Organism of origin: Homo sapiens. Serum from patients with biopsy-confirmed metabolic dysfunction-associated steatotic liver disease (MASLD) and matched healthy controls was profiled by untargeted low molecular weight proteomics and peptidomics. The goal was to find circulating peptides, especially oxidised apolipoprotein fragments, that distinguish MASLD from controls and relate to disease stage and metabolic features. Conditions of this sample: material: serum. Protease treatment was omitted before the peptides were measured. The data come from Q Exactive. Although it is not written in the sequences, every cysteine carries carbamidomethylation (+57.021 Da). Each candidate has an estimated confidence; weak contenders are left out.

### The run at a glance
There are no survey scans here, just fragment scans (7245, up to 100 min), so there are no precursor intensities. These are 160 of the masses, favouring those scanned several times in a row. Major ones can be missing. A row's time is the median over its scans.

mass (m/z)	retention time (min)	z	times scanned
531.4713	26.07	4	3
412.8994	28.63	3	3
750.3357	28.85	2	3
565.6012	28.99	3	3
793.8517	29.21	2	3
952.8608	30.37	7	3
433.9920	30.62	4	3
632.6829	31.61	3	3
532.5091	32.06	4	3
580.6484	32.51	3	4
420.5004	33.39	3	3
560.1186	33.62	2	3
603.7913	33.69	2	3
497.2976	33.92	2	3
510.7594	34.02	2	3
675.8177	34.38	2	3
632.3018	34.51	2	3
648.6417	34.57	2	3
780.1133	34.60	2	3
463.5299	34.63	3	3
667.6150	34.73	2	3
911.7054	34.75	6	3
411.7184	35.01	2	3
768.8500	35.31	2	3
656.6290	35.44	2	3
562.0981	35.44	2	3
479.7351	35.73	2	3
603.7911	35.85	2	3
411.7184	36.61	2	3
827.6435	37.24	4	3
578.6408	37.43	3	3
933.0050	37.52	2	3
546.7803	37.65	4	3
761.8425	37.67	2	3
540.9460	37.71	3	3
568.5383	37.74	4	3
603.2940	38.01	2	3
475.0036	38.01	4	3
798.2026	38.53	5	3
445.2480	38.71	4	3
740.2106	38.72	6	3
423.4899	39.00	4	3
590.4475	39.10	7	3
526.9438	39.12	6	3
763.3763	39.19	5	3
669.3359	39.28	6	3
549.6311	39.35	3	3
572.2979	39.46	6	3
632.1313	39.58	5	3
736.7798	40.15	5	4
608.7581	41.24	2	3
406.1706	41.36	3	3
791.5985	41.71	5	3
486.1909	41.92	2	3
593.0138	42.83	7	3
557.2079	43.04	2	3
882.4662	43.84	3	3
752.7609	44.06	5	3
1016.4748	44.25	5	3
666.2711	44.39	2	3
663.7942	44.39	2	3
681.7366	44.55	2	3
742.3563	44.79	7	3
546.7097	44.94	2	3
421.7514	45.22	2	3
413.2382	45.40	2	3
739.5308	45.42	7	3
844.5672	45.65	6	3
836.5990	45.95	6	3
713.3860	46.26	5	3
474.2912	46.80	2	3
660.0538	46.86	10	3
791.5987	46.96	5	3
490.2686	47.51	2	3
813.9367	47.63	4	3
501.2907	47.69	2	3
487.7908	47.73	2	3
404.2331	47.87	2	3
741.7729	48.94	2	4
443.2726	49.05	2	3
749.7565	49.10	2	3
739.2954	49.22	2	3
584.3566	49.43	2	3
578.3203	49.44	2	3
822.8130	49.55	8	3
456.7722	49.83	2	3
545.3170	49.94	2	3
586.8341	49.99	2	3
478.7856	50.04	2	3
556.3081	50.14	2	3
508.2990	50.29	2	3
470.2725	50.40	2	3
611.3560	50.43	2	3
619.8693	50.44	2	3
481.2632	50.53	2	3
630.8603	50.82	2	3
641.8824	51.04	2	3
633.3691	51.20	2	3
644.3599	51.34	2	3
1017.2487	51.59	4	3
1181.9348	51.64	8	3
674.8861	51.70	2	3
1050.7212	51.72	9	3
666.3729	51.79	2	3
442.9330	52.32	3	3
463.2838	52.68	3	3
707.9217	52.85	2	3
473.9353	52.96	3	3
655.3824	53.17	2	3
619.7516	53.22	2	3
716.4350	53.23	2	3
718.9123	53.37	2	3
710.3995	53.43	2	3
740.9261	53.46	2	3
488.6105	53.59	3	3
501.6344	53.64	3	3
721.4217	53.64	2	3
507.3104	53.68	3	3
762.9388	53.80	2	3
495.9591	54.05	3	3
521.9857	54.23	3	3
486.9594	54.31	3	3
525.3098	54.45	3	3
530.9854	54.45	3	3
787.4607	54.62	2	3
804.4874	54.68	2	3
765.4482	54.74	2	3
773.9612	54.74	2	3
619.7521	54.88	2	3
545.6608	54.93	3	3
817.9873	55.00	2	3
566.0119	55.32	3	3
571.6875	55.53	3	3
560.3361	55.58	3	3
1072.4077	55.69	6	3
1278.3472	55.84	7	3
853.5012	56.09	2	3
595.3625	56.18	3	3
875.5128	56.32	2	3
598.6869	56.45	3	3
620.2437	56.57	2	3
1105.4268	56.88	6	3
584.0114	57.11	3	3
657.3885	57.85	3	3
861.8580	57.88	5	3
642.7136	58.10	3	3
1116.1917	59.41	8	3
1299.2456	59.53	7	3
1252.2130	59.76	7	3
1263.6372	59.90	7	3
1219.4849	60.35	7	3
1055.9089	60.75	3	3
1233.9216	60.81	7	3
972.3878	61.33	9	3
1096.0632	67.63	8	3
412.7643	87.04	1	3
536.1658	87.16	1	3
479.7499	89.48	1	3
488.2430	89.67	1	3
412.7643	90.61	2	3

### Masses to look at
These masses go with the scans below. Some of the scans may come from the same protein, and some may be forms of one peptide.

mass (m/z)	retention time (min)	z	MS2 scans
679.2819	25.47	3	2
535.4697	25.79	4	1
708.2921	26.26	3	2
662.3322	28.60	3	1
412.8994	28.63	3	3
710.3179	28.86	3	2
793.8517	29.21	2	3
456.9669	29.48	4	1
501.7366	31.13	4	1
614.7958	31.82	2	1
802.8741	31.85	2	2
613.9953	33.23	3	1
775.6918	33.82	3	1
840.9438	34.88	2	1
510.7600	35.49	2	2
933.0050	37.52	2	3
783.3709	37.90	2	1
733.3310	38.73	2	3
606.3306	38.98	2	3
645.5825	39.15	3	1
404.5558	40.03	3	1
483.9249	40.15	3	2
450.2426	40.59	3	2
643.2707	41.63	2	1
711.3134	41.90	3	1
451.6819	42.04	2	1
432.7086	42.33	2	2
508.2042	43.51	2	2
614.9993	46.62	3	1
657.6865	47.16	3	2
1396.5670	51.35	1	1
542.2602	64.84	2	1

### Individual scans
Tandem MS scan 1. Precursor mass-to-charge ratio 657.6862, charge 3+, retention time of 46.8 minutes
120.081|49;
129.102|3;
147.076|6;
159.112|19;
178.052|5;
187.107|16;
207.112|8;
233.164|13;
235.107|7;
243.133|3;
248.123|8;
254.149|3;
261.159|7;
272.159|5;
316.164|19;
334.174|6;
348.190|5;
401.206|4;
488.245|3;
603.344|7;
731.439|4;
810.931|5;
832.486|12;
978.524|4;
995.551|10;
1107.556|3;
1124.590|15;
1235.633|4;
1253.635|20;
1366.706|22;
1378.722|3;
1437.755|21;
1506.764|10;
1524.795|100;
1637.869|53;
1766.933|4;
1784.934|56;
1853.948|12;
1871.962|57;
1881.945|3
Best candidate: VSFLSALEEYTKKLNTQ
Match confidence: 99%
Source protein: Apolipoprotein A-I (APOA1, P02647)
Interpreted peaks: {"120.081": "imm. F", "147.076": "y_1", "159.112": "a_2", "187.107": "b_2", "207.112": "internal-SF-CO", "233.164": "internal-FL-CO", "235.107": "internal-SF", "243.133": "internal-LE", "248.123": "y_2", "254.149": "internal-LSA-H2O", "261.159": "internal-FL", "272.159": "internal-LSA", "316.164": "b_3-H2O", "334.174": "b_3", "348.190": "internal-SFL", "603.344": "y_5", "731.439": "y_6", "810.931": "y_14-NH3 2+", "832.486": "y_7", "978.524": "y_8-NH3", "995.551": "y_8", "1107.556": "y_9-NH3", "1124.590": "y_9", "1235.633": "y_10-H2O", "1253.635": "y_10", "1366.706": "y_11", "1437.755": "y_12", "1506.764": "y_13-H2O", "1524.795": "y_13", "1637.869": "y_14", "1766.933": "y_15-H2O", "1784.934": "y_15", "1853.948": "y_16-H2O", "1871.962": "y_16"}

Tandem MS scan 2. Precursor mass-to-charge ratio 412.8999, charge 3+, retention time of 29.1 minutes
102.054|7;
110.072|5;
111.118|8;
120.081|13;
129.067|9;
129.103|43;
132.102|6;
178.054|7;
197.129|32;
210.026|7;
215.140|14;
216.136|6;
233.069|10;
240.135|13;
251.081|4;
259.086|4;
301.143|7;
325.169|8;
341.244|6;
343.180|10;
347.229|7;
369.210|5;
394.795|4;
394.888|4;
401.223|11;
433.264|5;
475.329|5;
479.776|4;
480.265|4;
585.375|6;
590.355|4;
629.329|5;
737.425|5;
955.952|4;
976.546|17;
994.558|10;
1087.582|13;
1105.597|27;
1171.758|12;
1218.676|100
Best candidate: EIEKFDKSKL
Match confidence: 99%
Source protein: Thymosin beta-4 (TMSB4X, P62328) (or a close relative)
Interpreted peaks: {"102.054": "a_1", "120.081": "imm. F", "132.102": "y_1", "215.140": "a_2", "347.229": "y_3", "369.210": "y_6 2+", "433.264": "y_7 2+", "475.329": "y_4", "590.355": "y_5", "629.329": "b_5-H2O", "737.425": "y_6", "976.546": "y_8-H2O", "994.558": "y_8", "1087.582": "b_9-H2O", "1105.597": "b_9"}

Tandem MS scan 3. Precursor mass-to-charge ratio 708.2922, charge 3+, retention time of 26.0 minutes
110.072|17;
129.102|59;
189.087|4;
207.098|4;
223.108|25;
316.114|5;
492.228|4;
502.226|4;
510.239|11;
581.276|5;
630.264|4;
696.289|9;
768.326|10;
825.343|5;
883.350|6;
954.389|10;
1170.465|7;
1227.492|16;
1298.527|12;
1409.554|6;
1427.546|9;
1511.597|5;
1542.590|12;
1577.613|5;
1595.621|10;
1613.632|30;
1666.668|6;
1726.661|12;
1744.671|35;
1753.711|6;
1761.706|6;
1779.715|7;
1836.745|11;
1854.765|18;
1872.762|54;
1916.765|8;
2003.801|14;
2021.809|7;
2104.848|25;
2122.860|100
Best candidate: SYKMADEAGSEADHEGTHST
Match confidence: 99%
Source protein: Fibrinogen alpha chain (FGA, P02671)
Interpreted peaks: {"110.072": "imm. H", "189.087": "y_2-H2O", "207.098": "y_2", "223.108": "y_4 2+", "316.114": "internal-ADE", "492.228": "b_4-H2O", "502.226": "y_5", "510.239": "b_4", "581.276": "b_5", "768.326": "y_7", "825.343": "b_7", "883.350": "y_8", "954.389": "y_9", "1170.465": "y_11", "1227.492": "y_12", "1298.527": "y_13", "1409.554": "y_14-H2O", "1542.590": "y_15", "1595.621": "y_16-H2O", "1613.632": "y_16", "1726.661": "y_17-H2O", "1744.671": "y_17", "1761.706": "b_17-H2O", "1779.715": "b_17", "1854.765": "y_18-H2O", "1872.762": "y_18", "1916.765": "b_18", "2003.801": "b_19", "2122.860": "parent"}

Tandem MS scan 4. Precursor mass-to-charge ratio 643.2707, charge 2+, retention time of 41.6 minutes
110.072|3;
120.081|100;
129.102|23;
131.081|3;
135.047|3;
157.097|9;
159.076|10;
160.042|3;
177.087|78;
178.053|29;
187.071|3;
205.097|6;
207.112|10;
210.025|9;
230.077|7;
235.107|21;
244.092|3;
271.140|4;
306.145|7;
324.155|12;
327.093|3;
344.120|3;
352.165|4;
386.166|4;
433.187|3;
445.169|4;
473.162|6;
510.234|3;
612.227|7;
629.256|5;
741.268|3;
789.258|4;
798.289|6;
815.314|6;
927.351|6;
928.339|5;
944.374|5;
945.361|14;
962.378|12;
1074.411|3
Best candidate: GVNDNEEGFFSA
Match confidence: 99%
Source protein: Fibrinogen beta chain (FGB, P02675)
Interpreted peaks: {"120.081": "imm. F", "129.102": "a_2", "157.097": "b_2", "159.076": "y_2-H2O", "177.087": "y_2", "187.071": "internal-EG", "205.097": "internal-GF", "207.112": "internal-FS-CO", "230.077": "internal-ND", "235.107": "internal-FS", "244.092": "internal-NE", "271.140": "b_3", "306.145": "y_3-H2O", "324.155": "y_3", "344.120": "internal-NDN", "352.165": "internal-GFF", "386.166": "b_4", "473.162": "internal-NDNE", "510.234": "y_5-H2O", "612.227": "b_6-NH3", "629.256": "b_6", "741.268": "b_7-NH3", "798.289": "b_8-NH3", "815.314": "b_8", "944.374": "b_9-H2O", "945.361": "b_9-NH3", "962.378": "b_9"}

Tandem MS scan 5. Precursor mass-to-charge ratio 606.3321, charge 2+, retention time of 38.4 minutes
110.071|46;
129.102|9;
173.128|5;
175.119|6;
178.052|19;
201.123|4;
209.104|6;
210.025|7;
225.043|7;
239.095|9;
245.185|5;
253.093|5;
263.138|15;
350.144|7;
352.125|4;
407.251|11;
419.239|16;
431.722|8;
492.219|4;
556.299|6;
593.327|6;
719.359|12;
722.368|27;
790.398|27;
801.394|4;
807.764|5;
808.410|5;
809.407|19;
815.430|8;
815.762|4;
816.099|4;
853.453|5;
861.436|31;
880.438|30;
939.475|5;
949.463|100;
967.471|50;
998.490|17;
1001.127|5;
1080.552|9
Best candidate: RIHWESASLL
Match confidence: 95%
Source protein: Complement C3 (C3, P01024)
Interpreted peaks: {"110.071": "imm. H", "173.128": "internal-SL-CO", "201.123": "internal-SL", "245.185": "y_2", "407.251": "b_3", "431.722": "b_7-H2O 2+", "593.327": "b_4", "722.368": "b_5", "809.407": "b_6", "880.438": "b_7", "939.475": "a_8", "949.463": "b_8-H2O", "967.471": "b_8", "1080.552": "b_9"}

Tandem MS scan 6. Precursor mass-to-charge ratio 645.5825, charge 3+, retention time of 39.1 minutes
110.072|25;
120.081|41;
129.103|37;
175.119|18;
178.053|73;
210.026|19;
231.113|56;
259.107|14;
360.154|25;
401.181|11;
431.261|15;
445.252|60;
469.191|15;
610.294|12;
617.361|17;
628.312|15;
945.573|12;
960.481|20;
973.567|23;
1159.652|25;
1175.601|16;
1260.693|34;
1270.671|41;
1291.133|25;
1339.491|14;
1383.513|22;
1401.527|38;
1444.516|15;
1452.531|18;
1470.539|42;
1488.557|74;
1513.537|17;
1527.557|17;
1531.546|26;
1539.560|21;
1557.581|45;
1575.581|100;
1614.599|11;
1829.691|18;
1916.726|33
Best candidate: TTDTDSASNCGSENSSMAT-[-0.9840]
Match confidence: 25%
Alternative assignments: anything else 75%
Source protein: Trinucleotide repeat-containing gene 6C protein (TNRC6C, Q9HCJ0), if the peptide is right
Interpreted peaks: {"1383.513": "y_14-H2O", "1401.527": "y_14", "1527.557": "b_15", "1614.599": "b_16"}

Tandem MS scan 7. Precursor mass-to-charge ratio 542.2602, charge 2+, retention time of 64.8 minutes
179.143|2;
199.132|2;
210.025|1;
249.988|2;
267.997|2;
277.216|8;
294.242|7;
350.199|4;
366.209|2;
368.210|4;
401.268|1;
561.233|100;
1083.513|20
Best candidate: no peptide assigned

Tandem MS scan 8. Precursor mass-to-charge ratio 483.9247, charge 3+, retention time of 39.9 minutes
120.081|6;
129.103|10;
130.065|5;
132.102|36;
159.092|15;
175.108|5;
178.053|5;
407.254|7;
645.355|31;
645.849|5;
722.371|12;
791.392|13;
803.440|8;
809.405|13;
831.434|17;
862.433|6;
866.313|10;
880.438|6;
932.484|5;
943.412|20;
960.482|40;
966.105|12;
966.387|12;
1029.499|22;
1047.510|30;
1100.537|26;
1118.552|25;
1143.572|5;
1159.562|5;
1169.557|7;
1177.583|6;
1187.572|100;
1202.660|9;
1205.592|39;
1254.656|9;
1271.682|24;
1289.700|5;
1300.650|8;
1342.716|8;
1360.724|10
Relative to scan 5, the neutral mass is about 238.10 Da heavier. Moved by the same mass: that scan's b_3 to 645.355 (b_5 here), b_4 to 831.434 (b_6 here), b_5 to 960.482 (b_7 here), b_6 to 1047.510 (b_8 here), b_7 to 1118.552 (b_9 here).
Best candidate: THRIHWESASLL
Match confidence: 99%
Source protein: Complement C3 (C3, P01024)
Interpreted peaks: {"132.102": "y_1", "159.092": "imm. W", "407.254": "internal-HRI", "645.355": "b_5", "803.440": "a_6", "831.434": "b_6", "932.484": "a_7", "960.482": "b_7", "1029.499": "b_8-H2O", "1047.510": "b_8", "1100.537": "b_9-H2O", "1118.552": "b_9", "1177.583": "a_10", "1187.572": "b_10-H2O", "1205.592": "b_10", "1300.650": "b_11-H2O"}

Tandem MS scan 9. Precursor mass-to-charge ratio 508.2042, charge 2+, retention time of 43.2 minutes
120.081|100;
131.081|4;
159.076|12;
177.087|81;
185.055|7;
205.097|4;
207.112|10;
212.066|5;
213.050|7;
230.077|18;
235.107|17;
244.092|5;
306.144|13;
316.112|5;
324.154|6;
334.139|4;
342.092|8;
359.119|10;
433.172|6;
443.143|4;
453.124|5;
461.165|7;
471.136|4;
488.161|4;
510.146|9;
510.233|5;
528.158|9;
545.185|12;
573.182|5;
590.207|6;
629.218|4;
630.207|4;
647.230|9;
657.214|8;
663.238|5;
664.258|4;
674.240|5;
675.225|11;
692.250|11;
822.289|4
Against scan 4, the neutral mass is about 270.13 Da lighter. Recurring here: scan 4's y_2 and y_3. Shifted by that mass: scan 4's b_6 to 359.119 (b_3 here), b_8 to 545.185 (b_5 here), b_9 to 692.250 (b_6 here).
Best candidate: DNEEGFFSA
Match confidence: 95%
Source protein: Fibrinogen beta chain (FGB, P02675)
Interpreted peaks: {"120.081": "imm. F", "159.076": "y_2-H2O", "177.087": "y_2", "205.097": "internal-GF", "207.112": "internal-FS-CO", "212.066": "b_2-H2O", "213.050": "b_2-NH3", "230.077": "b_2", "235.107": "internal-FS", "244.092": "internal-NE", "306.144": "y_3-H2O", "316.112": "internal-EEG", "324.154": "y_3", "334.139": "internal-EGF", "342.092": "b_3-NH3", "359.119": "b_3", "471.136": "b_4-NH3", "488.161": "b_4", "510.233": "y_5-H2O", "528.158": "b_5-NH3", "545.185": "b_5", "664.258": "a_6", "674.240": "b_6-H2O", "675.225": "b_6-NH3", "692.250": "b_6", "822.289": "b_7-NH3"}

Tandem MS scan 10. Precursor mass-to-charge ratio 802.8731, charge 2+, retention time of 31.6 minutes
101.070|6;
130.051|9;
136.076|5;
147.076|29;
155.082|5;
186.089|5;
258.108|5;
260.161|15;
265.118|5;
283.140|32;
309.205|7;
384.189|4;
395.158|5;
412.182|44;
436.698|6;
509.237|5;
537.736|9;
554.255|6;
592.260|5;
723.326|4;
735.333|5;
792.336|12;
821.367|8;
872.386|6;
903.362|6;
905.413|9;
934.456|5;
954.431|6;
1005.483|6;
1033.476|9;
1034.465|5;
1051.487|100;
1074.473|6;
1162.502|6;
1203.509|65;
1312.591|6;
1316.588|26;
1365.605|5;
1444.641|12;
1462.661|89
Best candidate: AAPGQEPPEHMAELQ
Match confidence: 90%
Source protein: Sulfhydryl oxidase 1 (QSOX1, O00391)
Interpreted peaks: {"101.070": "imm. Q", "130.051": "y_1-NH3", "147.076": "y_1", "155.082": "internal-PG", "186.089": "internal-GQ", "258.108": "internal-QE", "260.161": "y_2", "283.140": "internal-PGQ", "412.182": "internal-PGQE", "509.237": "internal-PGQEP", "554.255": "b_6", "723.326": "y_13-NH3 2+", "954.431": "y_8", "1033.476": "y_9-H2O", "1034.465": "y_9-NH3", "1051.487": "y_9", "1162.502": "y_10-H2O", "1365.605": "y_12", "1444.641": "y_13-H2O", "1462.661": "y_13"}

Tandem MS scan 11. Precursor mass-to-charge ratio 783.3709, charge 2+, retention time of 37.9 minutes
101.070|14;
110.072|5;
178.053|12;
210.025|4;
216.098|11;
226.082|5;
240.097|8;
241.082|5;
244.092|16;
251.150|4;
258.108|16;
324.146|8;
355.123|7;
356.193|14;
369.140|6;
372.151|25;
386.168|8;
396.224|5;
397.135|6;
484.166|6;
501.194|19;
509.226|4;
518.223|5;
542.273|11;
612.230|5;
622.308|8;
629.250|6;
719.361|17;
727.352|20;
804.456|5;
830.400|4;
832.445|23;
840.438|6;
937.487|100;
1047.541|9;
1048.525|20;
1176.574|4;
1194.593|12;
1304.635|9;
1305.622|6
Best candidate: NEQEQPLGQWHLS
Match confidence: 99%
Source protein: Sulfhydryl oxidase 1 (QSOX1, O00391)
Interpreted peaks: {"101.070": "imm. Q", "110.072": "imm. H", "216.098": "a_2", "226.082": "b_2-H2O", "240.097": "internal-EQ-H2O", "244.092": "b_2", "251.150": "internal-HL", "258.108": "internal-EQ", "324.146": "internal-WH", "355.123": "b_3-NH3", "356.193": "y_3", "372.151": "b_3", "386.168": "internal-QEQ", "396.224": "internal-QPLG", "484.166": "b_4-NH3", "501.194": "b_4", "509.226": "internal-GQWH", "542.273": "y_4", "612.230": "b_5-NH3", "629.250": "b_5", "719.361": "internal-PLGQWH", "727.352": "y_6", "840.438": "y_7", "937.487": "y_8", "1047.541": "y_9-H2O", "1048.525": "y_9-NH3", "1176.574": "y_10-H2O", "1194.593": "y_10", "1304.635": "y_11-H2O", "1305.622": "y_11-NH3"}

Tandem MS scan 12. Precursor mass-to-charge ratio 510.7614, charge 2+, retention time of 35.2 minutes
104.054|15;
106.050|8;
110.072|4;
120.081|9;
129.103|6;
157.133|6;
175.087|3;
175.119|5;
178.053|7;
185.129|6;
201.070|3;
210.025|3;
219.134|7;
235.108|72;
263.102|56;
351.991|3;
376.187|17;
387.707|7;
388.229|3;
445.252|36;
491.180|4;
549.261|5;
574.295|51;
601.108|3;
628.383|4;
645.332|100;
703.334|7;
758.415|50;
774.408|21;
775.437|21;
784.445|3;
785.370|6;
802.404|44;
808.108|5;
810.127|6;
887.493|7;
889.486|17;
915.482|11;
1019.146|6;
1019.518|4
Best candidate: DFLAEGGGVR
Match confidence: 95%
Source protein: Fibrinogen alpha chain (FGA, P02671)
Interpreted peaks: {"120.081": "imm. F", "157.133": "internal-LA-CO", "175.119": "y_1", "185.129": "internal-LA", "235.108": "a_2", "263.102": "b_2", "376.187": "b_3", "388.229": "y_4", "445.252": "y_5", "574.295": "y_6", "645.332": "y_7", "758.415": "y_8"}

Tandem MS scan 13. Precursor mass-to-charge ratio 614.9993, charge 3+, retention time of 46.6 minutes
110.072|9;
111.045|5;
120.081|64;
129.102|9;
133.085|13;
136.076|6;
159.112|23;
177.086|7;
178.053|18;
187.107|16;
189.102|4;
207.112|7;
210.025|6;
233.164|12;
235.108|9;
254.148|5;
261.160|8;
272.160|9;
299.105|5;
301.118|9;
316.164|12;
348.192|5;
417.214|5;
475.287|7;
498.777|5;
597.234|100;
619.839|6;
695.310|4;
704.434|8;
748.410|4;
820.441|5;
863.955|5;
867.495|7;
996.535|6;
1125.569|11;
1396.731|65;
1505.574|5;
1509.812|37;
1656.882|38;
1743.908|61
Relative to scan 1, the neutral mass is about 128.06 Da lighter. Shared peaks include scan 1's b_2. Shifted by that mass: scan 1's y_5 to 475.287 (y_4 here), y_7 to 704.434 (y_6 here), y_8 to 867.495 (y_7 here), y_9 to 996.535 (y_8 here), y_10 to 1125.569 (y_9 here).
Best candidate: VSFLSALEEYTKKLNT
Match confidence: 99%
Source protein: Apolipoprotein A-I (APOA1, P02647)
Interpreted peaks: {"120.081": "imm. F", "136.076": "imm. Y", "159.112": "a_2", "187.107": "b_2", "207.112": "internal-SF-CO", "233.164": "internal-FL-CO", "235.108": "internal-SF", "254.148": "internal-LSA-H2O", "261.160": "internal-FL", "272.160": "internal-LSA", "316.164": "b_3-H2O", "348.192": "internal-SFL", "475.287": "y_4", "498.777": "y_8 2+", "619.839": "y_10 2+", "704.434": "y_6", "820.441": "y_14-NH3 2+", "863.955": "y_15-NH3 2+", "867.495": "y_7", "996.535": "y_8", "1125.569": "y_9", "1396.731": "y_12", "1509.812": "y_13", "1656.882": "y_14", "1743.908": "y_15"}

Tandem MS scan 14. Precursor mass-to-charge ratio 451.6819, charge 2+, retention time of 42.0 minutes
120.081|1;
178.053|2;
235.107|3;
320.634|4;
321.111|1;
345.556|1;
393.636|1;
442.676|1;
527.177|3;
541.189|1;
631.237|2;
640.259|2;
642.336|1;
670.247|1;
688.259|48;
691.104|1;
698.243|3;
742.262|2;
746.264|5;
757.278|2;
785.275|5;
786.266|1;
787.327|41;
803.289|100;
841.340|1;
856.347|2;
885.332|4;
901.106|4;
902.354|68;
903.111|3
Best candidate: none found

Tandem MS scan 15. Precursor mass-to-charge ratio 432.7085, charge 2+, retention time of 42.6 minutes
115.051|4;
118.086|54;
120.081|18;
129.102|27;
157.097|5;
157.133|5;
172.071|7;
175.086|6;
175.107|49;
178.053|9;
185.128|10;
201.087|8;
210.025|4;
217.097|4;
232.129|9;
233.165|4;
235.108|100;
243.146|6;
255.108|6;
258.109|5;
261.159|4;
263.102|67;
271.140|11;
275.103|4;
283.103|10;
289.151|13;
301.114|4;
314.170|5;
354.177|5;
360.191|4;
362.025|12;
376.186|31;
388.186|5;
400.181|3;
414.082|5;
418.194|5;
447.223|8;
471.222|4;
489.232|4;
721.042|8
Relative to scan 12, this peptide measures about 156.11 Da lighter. Shared peaks include scan 12's b_2 and b_3. Moved by the same mass: scan 12's y_4 to 232.129 (y_3 here), y_5 to 289.151 (y_4 here), y_6 to 418.194 (y_5 here), y_7 to 489.232 (y_6 here).
Best candidate: DFLAEGGGV
Match confidence: 99%
Source protein: Fibrinogen alpha chain (FGA, P02671)
Interpreted peaks: {"115.051": "internal-GG", "118.086": "y_1", "120.081": "imm. F", "157.097": "y_2-H2O", "157.133": "internal-LA-CO", "172.071": "internal-GGG", "175.107": "y_2", "185.128": "internal-LA", "201.087": "internal-AE", "232.129": "y_3", "233.165": "internal-FL-CO", "235.108": "a_2", "258.109": "internal-AEG", "261.159": "internal-FL", "263.102": "b_2", "271.140": "y_4-H2O", "289.151": "y_4", "301.114": "internal-EGGG", "314.170": "internal-LAE", "376.186": "b_3", "400.181": "y_5-H2O", "418.194": "y_5", "447.223": "b_4", "471.222": "y_6-H2O", "489.232": "y_6"}

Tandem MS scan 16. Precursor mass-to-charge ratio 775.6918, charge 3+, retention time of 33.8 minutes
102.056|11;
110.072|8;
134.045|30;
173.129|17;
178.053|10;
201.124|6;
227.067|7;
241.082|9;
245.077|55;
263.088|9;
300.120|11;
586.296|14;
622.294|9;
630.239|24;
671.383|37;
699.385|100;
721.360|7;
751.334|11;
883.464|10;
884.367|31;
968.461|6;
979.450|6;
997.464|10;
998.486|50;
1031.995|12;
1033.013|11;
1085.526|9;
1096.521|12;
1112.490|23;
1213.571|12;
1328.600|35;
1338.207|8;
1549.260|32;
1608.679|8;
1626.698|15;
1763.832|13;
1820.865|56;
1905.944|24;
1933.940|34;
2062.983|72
Best candidate: SLDRNLPSDSQDLGQHGLEED
Match confidence: 99%
Source protein: Serglycin (SRGN, P10124)
Interpreted peaks: {"102.056": "imm. E", "110.072": "imm. H", "134.045": "y_1", "173.129": "a_2", "201.124": "b_2", "245.077": "y_2-H2O", "263.088": "y_2", "300.120": "internal-PSD", "586.296": "b_5", "630.239": "internal-PSDSQD", "671.383": "a_6", "699.385": "b_6", "721.360": "b_13 2+", "883.464": "b_8", "884.367": "y_8", "979.450": "y_9-H2O", "997.464": "y_9", "998.486": "b_9", "1031.995": "b_19 2+", "1085.526": "b_10", "1096.521": "b_20 2+", "1112.490": "y_10", "1213.571": "b_11", "1328.600": "b_12", "1608.679": "y_15-H2O", "1626.698": "y_15", "1763.832": "b_16", "1820.865": "b_17", "1905.944": "a_18", "1933.940": "b_18", "2062.983": "b_19"}

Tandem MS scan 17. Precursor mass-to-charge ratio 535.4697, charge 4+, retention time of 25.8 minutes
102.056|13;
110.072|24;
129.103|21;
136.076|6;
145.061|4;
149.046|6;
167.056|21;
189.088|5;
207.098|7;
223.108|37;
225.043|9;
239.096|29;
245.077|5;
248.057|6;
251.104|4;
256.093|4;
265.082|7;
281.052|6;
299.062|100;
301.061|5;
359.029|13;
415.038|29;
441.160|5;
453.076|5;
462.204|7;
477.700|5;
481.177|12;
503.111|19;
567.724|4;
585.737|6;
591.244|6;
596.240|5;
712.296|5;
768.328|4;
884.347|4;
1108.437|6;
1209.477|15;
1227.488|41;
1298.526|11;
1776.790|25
Relative to scan 3, this peptide measures about 15.99 Da heavier. The peaks in common include scan 3's y_2, y_4 2+, y_7, y_12 and y_13.
Best candidate: SYKM[+15.9949]ADEAGSEADHEGTHST
Match confidence: 90%
Source protein: Fibrinogen alpha chain (FGA, P02671)
Interpreted peaks: {"102.056": "y_1-H2O", "110.072": "imm. H", "136.076": "imm. Y", "189.088": "y_2-H2O", "207.098": "y_2", "223.108": "y_4 2+", "251.104": "b_2", "462.204": "internal-KM[+15.9949]AD", "477.700": "y_9 2+", "585.737": "y_11 2+", "712.296": "b_6", "768.328": "y_7", "1209.477": "y_12-H2O", "1227.488": "y_12", "1298.526": "y_13"}

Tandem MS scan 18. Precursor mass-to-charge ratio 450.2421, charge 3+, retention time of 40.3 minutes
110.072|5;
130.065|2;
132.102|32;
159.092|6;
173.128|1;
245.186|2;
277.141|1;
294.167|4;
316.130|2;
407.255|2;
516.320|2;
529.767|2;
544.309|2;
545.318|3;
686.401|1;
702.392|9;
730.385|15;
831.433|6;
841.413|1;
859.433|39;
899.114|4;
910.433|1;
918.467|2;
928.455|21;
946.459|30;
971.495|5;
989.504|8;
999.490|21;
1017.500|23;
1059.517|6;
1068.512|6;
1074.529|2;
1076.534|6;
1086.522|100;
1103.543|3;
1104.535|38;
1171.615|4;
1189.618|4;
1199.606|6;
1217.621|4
Compared with scan 8, this peptide measures about 101.05 Da lighter. Shared peaks include scan 8's y_1. Shifted by that mass: scan 8's b_5 to 544.309 (b_4 here), b_6 to 730.385 (b_5 here), b_7 to 859.433 (b_6 here), b_8 to 946.459 (b_7 here), b_9 to 1017.500 (b_8 here).
Best candidate: HRIHWESASLL
Match confidence: 99%
Source protein: Complement C3 (C3, P01024)
Interpreted peaks: {"110.072": "imm. H", "132.102": "y_1", "159.092": "imm. W", "245.186": "y_2", "277.141": "b_2-NH3", "294.167": "b_2", "316.130": "internal-WE", "407.255": "b_3", "544.309": "b_4", "702.392": "a_5", "730.385": "b_5", "831.433": "a_6", "841.413": "b_6-H2O", "859.433": "b_6", "918.467": "a_7", "928.455": "b_7-H2O", "946.459": "b_7", "989.504": "a_8", "999.490": "b_8-H2O", "1017.500": "b_8", "1076.534": "a_9", "1086.522": "b_9-H2O", "1104.535": "b_9", "1189.618": "a_10", "1199.606": "b_10-H2O", "1217.621": "b_10"}

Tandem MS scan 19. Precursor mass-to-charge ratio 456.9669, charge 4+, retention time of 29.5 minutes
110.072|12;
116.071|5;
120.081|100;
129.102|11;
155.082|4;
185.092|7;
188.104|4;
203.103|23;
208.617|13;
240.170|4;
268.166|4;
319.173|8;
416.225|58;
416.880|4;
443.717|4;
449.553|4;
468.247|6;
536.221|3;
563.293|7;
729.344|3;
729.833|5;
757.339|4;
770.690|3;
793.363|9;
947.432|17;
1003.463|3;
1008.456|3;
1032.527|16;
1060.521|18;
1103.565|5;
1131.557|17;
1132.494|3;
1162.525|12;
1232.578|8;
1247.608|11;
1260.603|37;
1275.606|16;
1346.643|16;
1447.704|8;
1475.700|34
Best candidate: NTKESSSHHPGIAEFPS
Match confidence: 90%
Source protein: Fibrinogen alpha chain (FGA, P02671)
Interpreted peaks: {"110.072": "imm. H", "120.081": "imm. F", "155.082": "internal-PG", "185.092": "y_2-H2O", "188.104": "a_2", "203.103": "y_2", "268.166": "internal-PGI", "449.553": "b_13 3+", "468.247": "internal-PGIAE", "729.344": "b_14-H2O 2+", "729.833": "b_14-NH3 2+", "1008.456": "b_9", "1162.525": "b_11", "1247.608": "a_12", "1275.606": "b_12", "1346.643": "b_13", "1475.700": "b_14"}

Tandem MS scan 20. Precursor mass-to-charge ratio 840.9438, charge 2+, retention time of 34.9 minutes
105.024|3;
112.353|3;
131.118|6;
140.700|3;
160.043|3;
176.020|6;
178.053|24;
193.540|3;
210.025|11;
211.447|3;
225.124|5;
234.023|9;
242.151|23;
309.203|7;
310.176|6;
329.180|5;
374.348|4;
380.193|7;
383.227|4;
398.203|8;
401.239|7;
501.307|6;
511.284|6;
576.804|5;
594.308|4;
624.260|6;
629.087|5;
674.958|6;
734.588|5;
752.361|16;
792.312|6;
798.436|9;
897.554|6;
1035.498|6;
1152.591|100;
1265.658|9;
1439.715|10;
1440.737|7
Best candidate: LQSSLPGAEGPDKPSVV
Match confidence: 90%
Source protein: Peptidase inhibitor 16 (PI16, Q6UXB8)
Interpreted peaks: {"225.124": "b_2-NH3", "242.151": "b_2", "329.180": "b_3", "383.227": "y_4-H2O", "398.203": "b_4-H2O", "401.239": "y_4", "511.284": "b_5-H2O", "576.804": "y_12 2+", "798.436": "y_8", "1152.591": "y_12", "1265.658": "y_13", "1439.715": "y_15"}

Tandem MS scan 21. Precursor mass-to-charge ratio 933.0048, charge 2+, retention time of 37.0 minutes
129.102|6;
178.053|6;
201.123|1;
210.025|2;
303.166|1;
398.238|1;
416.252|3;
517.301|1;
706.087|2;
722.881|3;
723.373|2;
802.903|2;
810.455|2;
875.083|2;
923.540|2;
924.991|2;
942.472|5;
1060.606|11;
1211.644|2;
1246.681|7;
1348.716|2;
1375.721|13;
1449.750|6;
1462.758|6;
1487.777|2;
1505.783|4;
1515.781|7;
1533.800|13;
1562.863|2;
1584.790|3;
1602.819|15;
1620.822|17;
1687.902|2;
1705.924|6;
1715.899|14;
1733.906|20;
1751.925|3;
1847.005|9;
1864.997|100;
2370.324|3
Relative to scan 8, this peptide measures about 415.24 Da heavier. Moved by the same mass: that scan's b_5 to 1060.606 (b_9 here), b_6 to 1246.681 (b_10 here), b_7 to 1375.721 (b_11 here), b_8 to 1462.758 (b_12 here), b_9 to 1533.800 (b_13 here).
Best candidate: SSKITHRIHWESASLL
Match confidence: 99%
Source protein: Complement C3 (C3, P01024)
Interpreted peaks: {"201.123": "internal-SL", "303.166": "b_3", "398.238": "b_4-H2O", "416.252": "b_4", "517.301": "b_5", "722.881": "b_12-H2O 2+", "723.373": "b_12-NH3 2+", "810.455": "b_7", "923.540": "b_8", "942.472": "y_8", "1060.606": "b_9", "1211.644": "y_10", "1246.681": "b_10", "1348.716": "y_11", "1375.721": "b_11", "1449.750": "y_12", "1462.758": "b_12", "1515.781": "b_13-H2O", "1533.800": "b_13", "1562.863": "y_13", "1602.819": "b_14-H2O", "1620.822": "b_14", "1705.924": "a_15", "1715.899": "b_15-H2O", "1733.906": "b_15", "1864.997": "parent"}

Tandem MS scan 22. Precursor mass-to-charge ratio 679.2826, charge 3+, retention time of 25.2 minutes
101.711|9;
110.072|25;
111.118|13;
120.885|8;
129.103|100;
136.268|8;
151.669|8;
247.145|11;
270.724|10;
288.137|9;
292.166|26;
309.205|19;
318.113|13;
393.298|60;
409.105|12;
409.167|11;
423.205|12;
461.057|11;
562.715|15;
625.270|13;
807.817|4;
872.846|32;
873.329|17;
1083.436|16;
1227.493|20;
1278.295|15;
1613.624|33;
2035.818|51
Relative to scan 3, the neutral mass is about 87.03 Da lighter. Shared peaks include that scan's y_12 and y_16. Shifted by that mass: that scan's b_4 to 423.205 (b_3 here), y_11 to 1083.436 (y_10 here).
Best candidate: YKMADEAGSEADHEGTHST
Match confidence: 60%
Alternative assignments: anything else 40%
Source protein: Fibrinogen alpha chain (FGA, P02671), if the peptide is right
Interpreted peaks: {"110.072": "imm. H", "292.166": "b_2", "318.113": "internal-MAD", "423.205": "b_3", "872.846": "y_17 2+", "1083.436": "y_10", "1227.493": "y_12", "1613.624": "y_16"}

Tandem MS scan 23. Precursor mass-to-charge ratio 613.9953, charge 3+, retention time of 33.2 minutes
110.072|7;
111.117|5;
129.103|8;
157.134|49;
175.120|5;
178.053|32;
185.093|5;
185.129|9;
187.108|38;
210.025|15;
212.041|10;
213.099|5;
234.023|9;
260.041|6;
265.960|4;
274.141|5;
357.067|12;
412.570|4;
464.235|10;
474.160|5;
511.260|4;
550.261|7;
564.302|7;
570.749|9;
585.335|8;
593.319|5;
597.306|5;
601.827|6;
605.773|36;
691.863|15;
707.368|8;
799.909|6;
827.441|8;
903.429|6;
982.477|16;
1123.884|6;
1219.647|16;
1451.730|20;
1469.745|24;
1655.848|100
Best candidate: AIGPSQTHTIRIQYSPA
Match confidence: 90%
Source protein: Proteoglycan 4 (PRG4, Q92954)
Interpreted peaks: {"110.072": "imm. H", "157.134": "a_2", "185.093": "internal-PS", "185.129": "b_2", "187.108": "y_2", "274.141": "y_3", "593.319": "y_10 2+", "827.441": "b_15 2+", "1655.848": "y_15"}

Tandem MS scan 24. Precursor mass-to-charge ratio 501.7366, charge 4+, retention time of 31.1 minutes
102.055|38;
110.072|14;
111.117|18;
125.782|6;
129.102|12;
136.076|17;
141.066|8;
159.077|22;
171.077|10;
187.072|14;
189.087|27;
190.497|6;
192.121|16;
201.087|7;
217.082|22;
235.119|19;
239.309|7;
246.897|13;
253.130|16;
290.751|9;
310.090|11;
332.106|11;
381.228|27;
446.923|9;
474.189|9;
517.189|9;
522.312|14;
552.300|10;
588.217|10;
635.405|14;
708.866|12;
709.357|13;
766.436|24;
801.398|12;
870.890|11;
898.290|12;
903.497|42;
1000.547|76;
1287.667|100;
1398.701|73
Best candidate: SEDAGGAEGETPHMLLRPH
Match confidence: 99%
Source protein: Proteoglycan 4 (PRG4, Q92954)
Interpreted peaks: {"102.055": "imm. E", "110.072": "imm. H", "159.077": "internal-DA-CO", "187.072": "internal-DA", "189.087": "a_2", "201.087": "internal-AE", "217.082": "b_2", "235.119": "y_2-H2O", "253.130": "y_2", "332.106": "b_3", "517.189": "b_6", "522.312": "y_4", "588.217": "b_7", "635.405": "y_5", "708.866": "y_12 2+", "766.436": "y_6", "801.398": "y_15 2+", "903.497": "y_7", "1000.547": "y_8", "1287.667": "y_11", "1398.701": "y_12-H2O"}

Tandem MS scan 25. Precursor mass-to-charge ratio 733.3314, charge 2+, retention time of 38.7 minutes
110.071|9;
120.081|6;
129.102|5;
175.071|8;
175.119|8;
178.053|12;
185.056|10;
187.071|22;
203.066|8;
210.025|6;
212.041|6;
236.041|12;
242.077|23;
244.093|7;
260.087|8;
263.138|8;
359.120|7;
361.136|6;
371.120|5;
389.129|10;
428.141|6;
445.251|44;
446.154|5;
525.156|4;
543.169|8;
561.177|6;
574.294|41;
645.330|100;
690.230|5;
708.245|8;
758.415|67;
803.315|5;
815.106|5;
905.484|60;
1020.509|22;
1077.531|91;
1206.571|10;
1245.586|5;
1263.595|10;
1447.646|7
Compared with scan 12, this peptide measures about 445.14 Da heavier. Shared peaks include that scan's y_1, y_5, y_6, y_7 and y_8. Shifted by that mass: scan 12's b_2 to 708.245 (b_7 here).
Best candidate: DSGEGDFLAEGGGVR
Match confidence: 99%
Source protein: Fibrinogen alpha chain (FGA, P02671)
Interpreted peaks: {"120.081": "imm. F", "175.071": "a_2", "175.119": "y_1", "185.056": "b_2-H2O", "187.071": "internal-GE", "203.066": "b_2", "242.077": "b_3-H2O", "244.093": "internal-GEG", "260.087": "b_3", "359.120": "internal-GEGD", "361.136": "a_4", "371.120": "b_4-H2O", "389.129": "b_4", "428.141": "b_5-H2O", "445.251": "y_5", "446.154": "b_5", "543.169": "b_6-H2O", "561.177": "b_6", "574.294": "y_6", "645.330": "y_7", "690.230": "b_7-H2O", "708.245": "b_7", "758.415": "y_8", "803.315": "b_8-H2O", "905.484": "y_9", "1020.509": "y_10", "1077.531": "y_11", "1206.571": "y_12", "1245.586": "y_13-H2O", "1263.595": "y_13"}

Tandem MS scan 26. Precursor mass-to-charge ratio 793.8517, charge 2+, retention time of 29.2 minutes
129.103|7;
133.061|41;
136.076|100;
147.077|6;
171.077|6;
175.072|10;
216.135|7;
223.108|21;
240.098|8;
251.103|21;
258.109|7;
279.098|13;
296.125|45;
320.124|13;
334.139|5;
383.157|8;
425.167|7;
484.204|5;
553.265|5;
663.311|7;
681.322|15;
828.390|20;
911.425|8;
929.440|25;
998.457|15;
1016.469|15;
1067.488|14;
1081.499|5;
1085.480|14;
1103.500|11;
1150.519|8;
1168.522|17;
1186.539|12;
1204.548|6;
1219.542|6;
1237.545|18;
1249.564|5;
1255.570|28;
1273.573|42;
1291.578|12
Best candidate: SSYSKQFTSSTSYN
Match confidence: 99%
Source protein: Fibrinogen alpha chain (FGA, P02671)
Interpreted peaks: {"133.061": "y_1", "136.076": "imm. Y", "147.077": "a_2", "175.072": "b_2", "216.135": "internal-SK", "223.108": "internal-SY-CO", "251.103": "internal-SY", "279.098": "y_2-NH3", "296.125": "y_2", "320.124": "b_3-H2O", "383.157": "y_3", "425.167": "b_4", "484.204": "y_4", "553.265": "b_5", "663.311": "b_6-H2O", "681.322": "b_6", "828.390": "b_7", "911.425": "b_8-H2O", "929.440": "b_8", "998.457": "b_9-H2O", "1016.469": "b_9", "1103.500": "b_10", "1186.539": "b_11-H2O", "1204.548": "b_11", "1249.564": "y_11", "1273.573": "b_12-H2O", "1291.578": "b_12"}

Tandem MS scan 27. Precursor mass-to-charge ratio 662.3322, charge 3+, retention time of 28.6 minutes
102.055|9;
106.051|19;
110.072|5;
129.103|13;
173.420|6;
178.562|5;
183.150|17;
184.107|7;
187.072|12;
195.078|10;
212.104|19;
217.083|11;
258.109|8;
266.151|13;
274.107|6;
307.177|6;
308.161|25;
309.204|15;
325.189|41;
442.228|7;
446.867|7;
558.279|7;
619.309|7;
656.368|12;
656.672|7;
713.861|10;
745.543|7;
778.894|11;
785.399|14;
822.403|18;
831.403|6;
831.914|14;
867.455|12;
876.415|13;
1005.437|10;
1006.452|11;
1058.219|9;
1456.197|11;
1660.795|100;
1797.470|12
Best candidate: NPLPSKETIEQEKQAGES
Match confidence: 90%
Source protein: Thymosin beta-4 (TMSB4X, P62328)
Interpreted peaks: {"102.055": "imm. E", "106.051": "y_1", "184.107": "a_2", "187.072": "internal-GE", "195.078": "b_2-NH3", "212.104": "b_2", "217.083": "y_2-H2O", "258.109": "internal-EQ", "274.107": "y_3-H2O", "307.177": "b_3-H2O", "308.161": "b_3-NH3", "325.189": "b_3", "619.309": "y_6", "656.368": "internal-PSKETI", "656.672": "parent-NH3 3+", "822.403": "y_15-NH3 2+", "867.455": "b_8", "876.415": "y_8", "1005.437": "y_9", "1660.795": "y_15"}

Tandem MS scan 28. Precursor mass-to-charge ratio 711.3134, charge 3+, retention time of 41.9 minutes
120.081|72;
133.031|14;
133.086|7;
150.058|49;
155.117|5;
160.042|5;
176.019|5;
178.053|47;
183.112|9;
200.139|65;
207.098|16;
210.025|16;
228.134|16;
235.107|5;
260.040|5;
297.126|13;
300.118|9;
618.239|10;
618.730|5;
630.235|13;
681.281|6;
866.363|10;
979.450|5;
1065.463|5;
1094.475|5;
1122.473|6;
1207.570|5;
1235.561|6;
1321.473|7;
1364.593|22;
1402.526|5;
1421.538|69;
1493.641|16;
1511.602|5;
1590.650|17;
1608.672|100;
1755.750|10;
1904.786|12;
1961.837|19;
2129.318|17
Best candidate: NLPSDSQDLGQHGLEEDFM
Match confidence: 60%
Alternative assignments: anything else 40%
Source protein: Serglycin (SRGN, P10124), if the peptide is right
Interpreted peaks: {"120.081": "imm. F", "150.058": "y_1", "200.139": "a_2", "228.134": "b_2", "297.126": "y_2", "300.118": "internal-PSD", "630.235": "internal-PSDSQD", "1904.786": "y_17"}

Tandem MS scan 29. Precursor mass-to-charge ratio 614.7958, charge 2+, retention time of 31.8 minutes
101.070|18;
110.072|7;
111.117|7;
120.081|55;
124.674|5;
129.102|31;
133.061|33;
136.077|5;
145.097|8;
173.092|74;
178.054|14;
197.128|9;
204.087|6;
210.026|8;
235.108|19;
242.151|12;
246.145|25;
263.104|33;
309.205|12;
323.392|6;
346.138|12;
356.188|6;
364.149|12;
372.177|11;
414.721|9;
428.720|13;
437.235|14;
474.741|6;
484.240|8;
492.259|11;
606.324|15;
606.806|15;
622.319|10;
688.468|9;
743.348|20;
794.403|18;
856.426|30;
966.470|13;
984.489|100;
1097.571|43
Best candidate: FDTASTGKTFPG
Match confidence: 90%
Source protein: Fibrinogen alpha chain (FGA, P02671)
Interpreted peaks: {"120.081": "imm. F", "173.092": "y_2", "235.108": "a_2", "263.104": "b_2", "346.138": "b_3-H2O", "364.149": "b_3", "474.741": "y_10-H2O 2+", "606.324": "y_6", "794.403": "y_8"}

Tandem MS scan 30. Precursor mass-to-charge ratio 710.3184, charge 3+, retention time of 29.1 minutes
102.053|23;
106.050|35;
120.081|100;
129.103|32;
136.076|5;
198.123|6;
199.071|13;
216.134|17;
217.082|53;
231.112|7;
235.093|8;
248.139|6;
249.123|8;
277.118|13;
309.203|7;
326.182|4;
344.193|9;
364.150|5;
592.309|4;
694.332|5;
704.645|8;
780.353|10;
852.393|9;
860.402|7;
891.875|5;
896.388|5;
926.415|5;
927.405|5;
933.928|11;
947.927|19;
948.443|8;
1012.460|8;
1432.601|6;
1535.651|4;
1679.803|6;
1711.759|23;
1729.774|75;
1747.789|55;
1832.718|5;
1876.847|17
Best candidate: SKQFTSSTSYNRGDSTFES
Match confidence: 90%
Source protein: Fibrinogen alpha chain (FGA, P02671)
Interpreted peaks: {"106.050": "y_1", "120.081": "imm. F", "136.076": "imm. Y", "198.123": "b_2-H2O", "216.134": "b_2", "217.082": "y_2-H2O", "231.112": "internal-FT-H2O", "235.093": "y_2", "249.123": "internal-FT", "277.118": "internal-FE", "326.182": "b_3-H2O", "344.193": "b_3", "364.150": "y_3-H2O", "592.309": "b_5", "694.332": "b_12 2+", "704.645": "parent-NH3 3+", "780.353": "b_14 2+", "947.927": "b_17 2+", "1012.460": "b_18 2+", "1432.601": "y_13-H2O", "1729.774": "b_16-H2O", "1747.789": "b_16", "1876.847": "b_17-H2O"}

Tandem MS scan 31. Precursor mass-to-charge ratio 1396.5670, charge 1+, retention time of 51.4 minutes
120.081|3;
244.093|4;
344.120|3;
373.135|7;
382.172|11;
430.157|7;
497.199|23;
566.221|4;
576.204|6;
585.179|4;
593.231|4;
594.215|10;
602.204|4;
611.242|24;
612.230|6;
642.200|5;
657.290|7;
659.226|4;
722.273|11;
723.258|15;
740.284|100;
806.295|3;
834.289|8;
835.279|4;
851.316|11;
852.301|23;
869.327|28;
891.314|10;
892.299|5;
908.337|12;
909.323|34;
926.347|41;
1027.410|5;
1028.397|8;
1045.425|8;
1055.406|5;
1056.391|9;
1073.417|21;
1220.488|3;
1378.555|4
Compared with scan 4, the neutral mass is about 111.03 Da heavier. Shifted by that mass: scan 4's b_3 to 382.172 (b_4 here), b_4 to 497.199 (b_5 here), b_6 to 740.284 (b_7 here), b_8 to 926.347 (b_9 here), b_9 to 1073.417 (b_10 here).
Best candidate: [-17.0265]-QGVNDNEEGFFSA
Match confidence: 99%
Source protein: Fibrinogen beta chain (FGB, P02675)
Interpreted peaks: {"120.081": "imm. F", "244.093": "internal-NE", "344.120": "internal-NDN", "373.135": "internal-NEE", "382.172": "b_4", "430.157": "internal-NEEG", "497.199": "b_5", "593.231": "b_6-H2O", "594.215": "b_6-NH3", "611.242": "b_6", "657.290": "y_6", "722.273": "b_7-H2O", "723.258": "b_7-NH3", "740.284": "b_7", "851.316": "b_8-H2O", "852.301": "b_8-NH3", "869.327": "b_8", "908.337": "b_9-H2O", "909.323": "b_9-NH3", "926.347": "b_9", "1045.425": "a_10", "1055.406": "b_10-H2O", "1056.391": "b_10-NH3", "1073.417": "b_10", "1220.488": "b_11", "1378.555": "parent-H2O"}

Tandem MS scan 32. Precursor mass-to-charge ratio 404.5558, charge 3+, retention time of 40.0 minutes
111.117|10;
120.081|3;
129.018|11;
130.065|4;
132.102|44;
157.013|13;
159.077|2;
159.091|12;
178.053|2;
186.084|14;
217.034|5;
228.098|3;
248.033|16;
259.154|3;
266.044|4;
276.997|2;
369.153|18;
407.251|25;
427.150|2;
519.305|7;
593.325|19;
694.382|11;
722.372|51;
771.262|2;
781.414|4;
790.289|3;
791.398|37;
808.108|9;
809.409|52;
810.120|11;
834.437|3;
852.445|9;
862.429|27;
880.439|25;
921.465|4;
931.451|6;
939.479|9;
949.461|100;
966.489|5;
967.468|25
Same neutral mass as scan 5, at another charge, but 2 min later. Recurring here: that scan's b_3, b_4, b_5, b_6, b_7 and b_8.
Best candidate: RIHWESASLL
Match confidence: 90%
Source protein: Complement C3 (C3, P01024)
Interpreted peaks: {"132.102": "y_1", "159.077": "internal-SA", "159.091": "imm. W", "407.251": "b_3", "593.325": "b_4", "694.382": "a_5", "722.372": "b_5", "781.414": "a_6", "791.398": "b_6-H2O", "809.409": "b_6", "852.445": "a_7", "862.429": "b_7-H2O", "880.439": "b_7", "939.479": "a_8", "949.461": "b_8-H2O", "967.468": "b_8"}

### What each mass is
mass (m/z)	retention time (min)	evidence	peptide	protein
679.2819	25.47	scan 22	YKMADEAGSEADHEGTHST (uncertain)	FGA, if the peptide is right
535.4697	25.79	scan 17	SYKM[+15.9949]ADEAGSEADHEGTHST	FGA
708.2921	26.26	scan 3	SYKMADEAGSEADHEGTHST	FGA
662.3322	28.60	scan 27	NPLPSKETIEQEKQAGES	TMSB4X
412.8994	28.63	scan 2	EIEKFDKSKL	TMSB4X (or a close relative)
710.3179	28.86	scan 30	SKQFTSSTSYNRGDSTFES	FGA
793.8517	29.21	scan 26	SSYSKQFTSSTSYN	FGA
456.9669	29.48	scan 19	NTKESSSHHPGIAEFPS	FGA
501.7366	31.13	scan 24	SEDAGGAEGETPHMLLRPH	PRG4
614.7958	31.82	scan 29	FDTASTGKTFPG	FGA
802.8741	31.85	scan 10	AAPGQEPPEHMAELQ	QSOX1
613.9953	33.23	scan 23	AIGPSQTHTIRIQYSPA	PRG4
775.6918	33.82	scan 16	SLDRNLPSDSQDLGQHGLEED	SRGN
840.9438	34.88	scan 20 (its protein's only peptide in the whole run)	LQSSLPGAEGPDKPSVV	PI16 (rests on one peptide)
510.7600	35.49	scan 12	DFLAEGGGVR	FGA
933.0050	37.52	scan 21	SSKITHRIHWESASLL	C3
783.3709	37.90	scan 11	NEQEQPLGQWHLS	QSOX1
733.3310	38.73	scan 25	DSGEGDFLAEGGGVR	FGA
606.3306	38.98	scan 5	RIHWESASLL	C3
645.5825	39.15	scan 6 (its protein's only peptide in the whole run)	TTDTDSASNCGSENSSMAT-[-0.9840] (only a guess)	TNRC6C, if the peptide is right (rests on one peptide)
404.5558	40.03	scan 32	RIHWESASLL	C3
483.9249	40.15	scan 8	THRIHWESASLL	C3
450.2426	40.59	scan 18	HRIHWESASLL	C3
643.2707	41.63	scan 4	GVNDNEEGFFSA	FGB
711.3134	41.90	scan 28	NLPSDSQDLGQHGLEEDFM (uncertain)	SRGN, if the peptide is right
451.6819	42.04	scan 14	unknown	-
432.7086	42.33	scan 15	DFLAEGGGV	FGA
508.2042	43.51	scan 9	DNEEGFFSA	FGB
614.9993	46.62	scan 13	VSFLSALEEYTKKLNT	APOA1
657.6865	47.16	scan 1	VSFLSALEEYTKKLNTQ	APOA1
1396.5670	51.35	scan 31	[-17.0265]-QGVNDNEEGFFSA	FGB
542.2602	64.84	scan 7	unknown	-

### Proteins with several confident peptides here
- Scans 1 and 13: 2 peptides of Apolipoprotein A-I (APOA1, P02647). These scans cover residues 251-267 of its 267 residues.
- Scans 2 and 27: 2 peptides of Thymosin beta-4 (TMSB4X, P62328). These scans cover residues 9-18 and 27-44 of its 44 residues. 1 of the peptides could also come from a close relative.
- Scans 3, 12, 15, 17, 19, 25, 26, 29 and 30: 8 peptides of Fibrinogen alpha chain (FGA, P02671). These scans cover residues 21-35, 520-531, 556-572, 577-598 and 600-619 of its 866 residues. Scan 22 may belong here too.
- Scans 4, 9 and 31: 3 peptides of Fibrinogen beta chain (FGB, P02675). These scans cover residues 31-43 of its 491 residues.
- Scans 5, 8, 18, 21 and 32: 4 peptides of Complement C3 (C3, P01024). These scans cover residues 1304-1319 of its 1663 residues.
- Scans 10 and 11: 2 peptides of Sulfhydryl oxidase 1 (QSOX1, O00391). These scans cover residues 615-629 and 631-643 of its 747 residues.
- Scans 23 and 24: 2 peptides of Proteoglycan 4 (PRG4, Q92954). These scans cover residues 1094-1112 and 1307-1323 of its 1404 residues.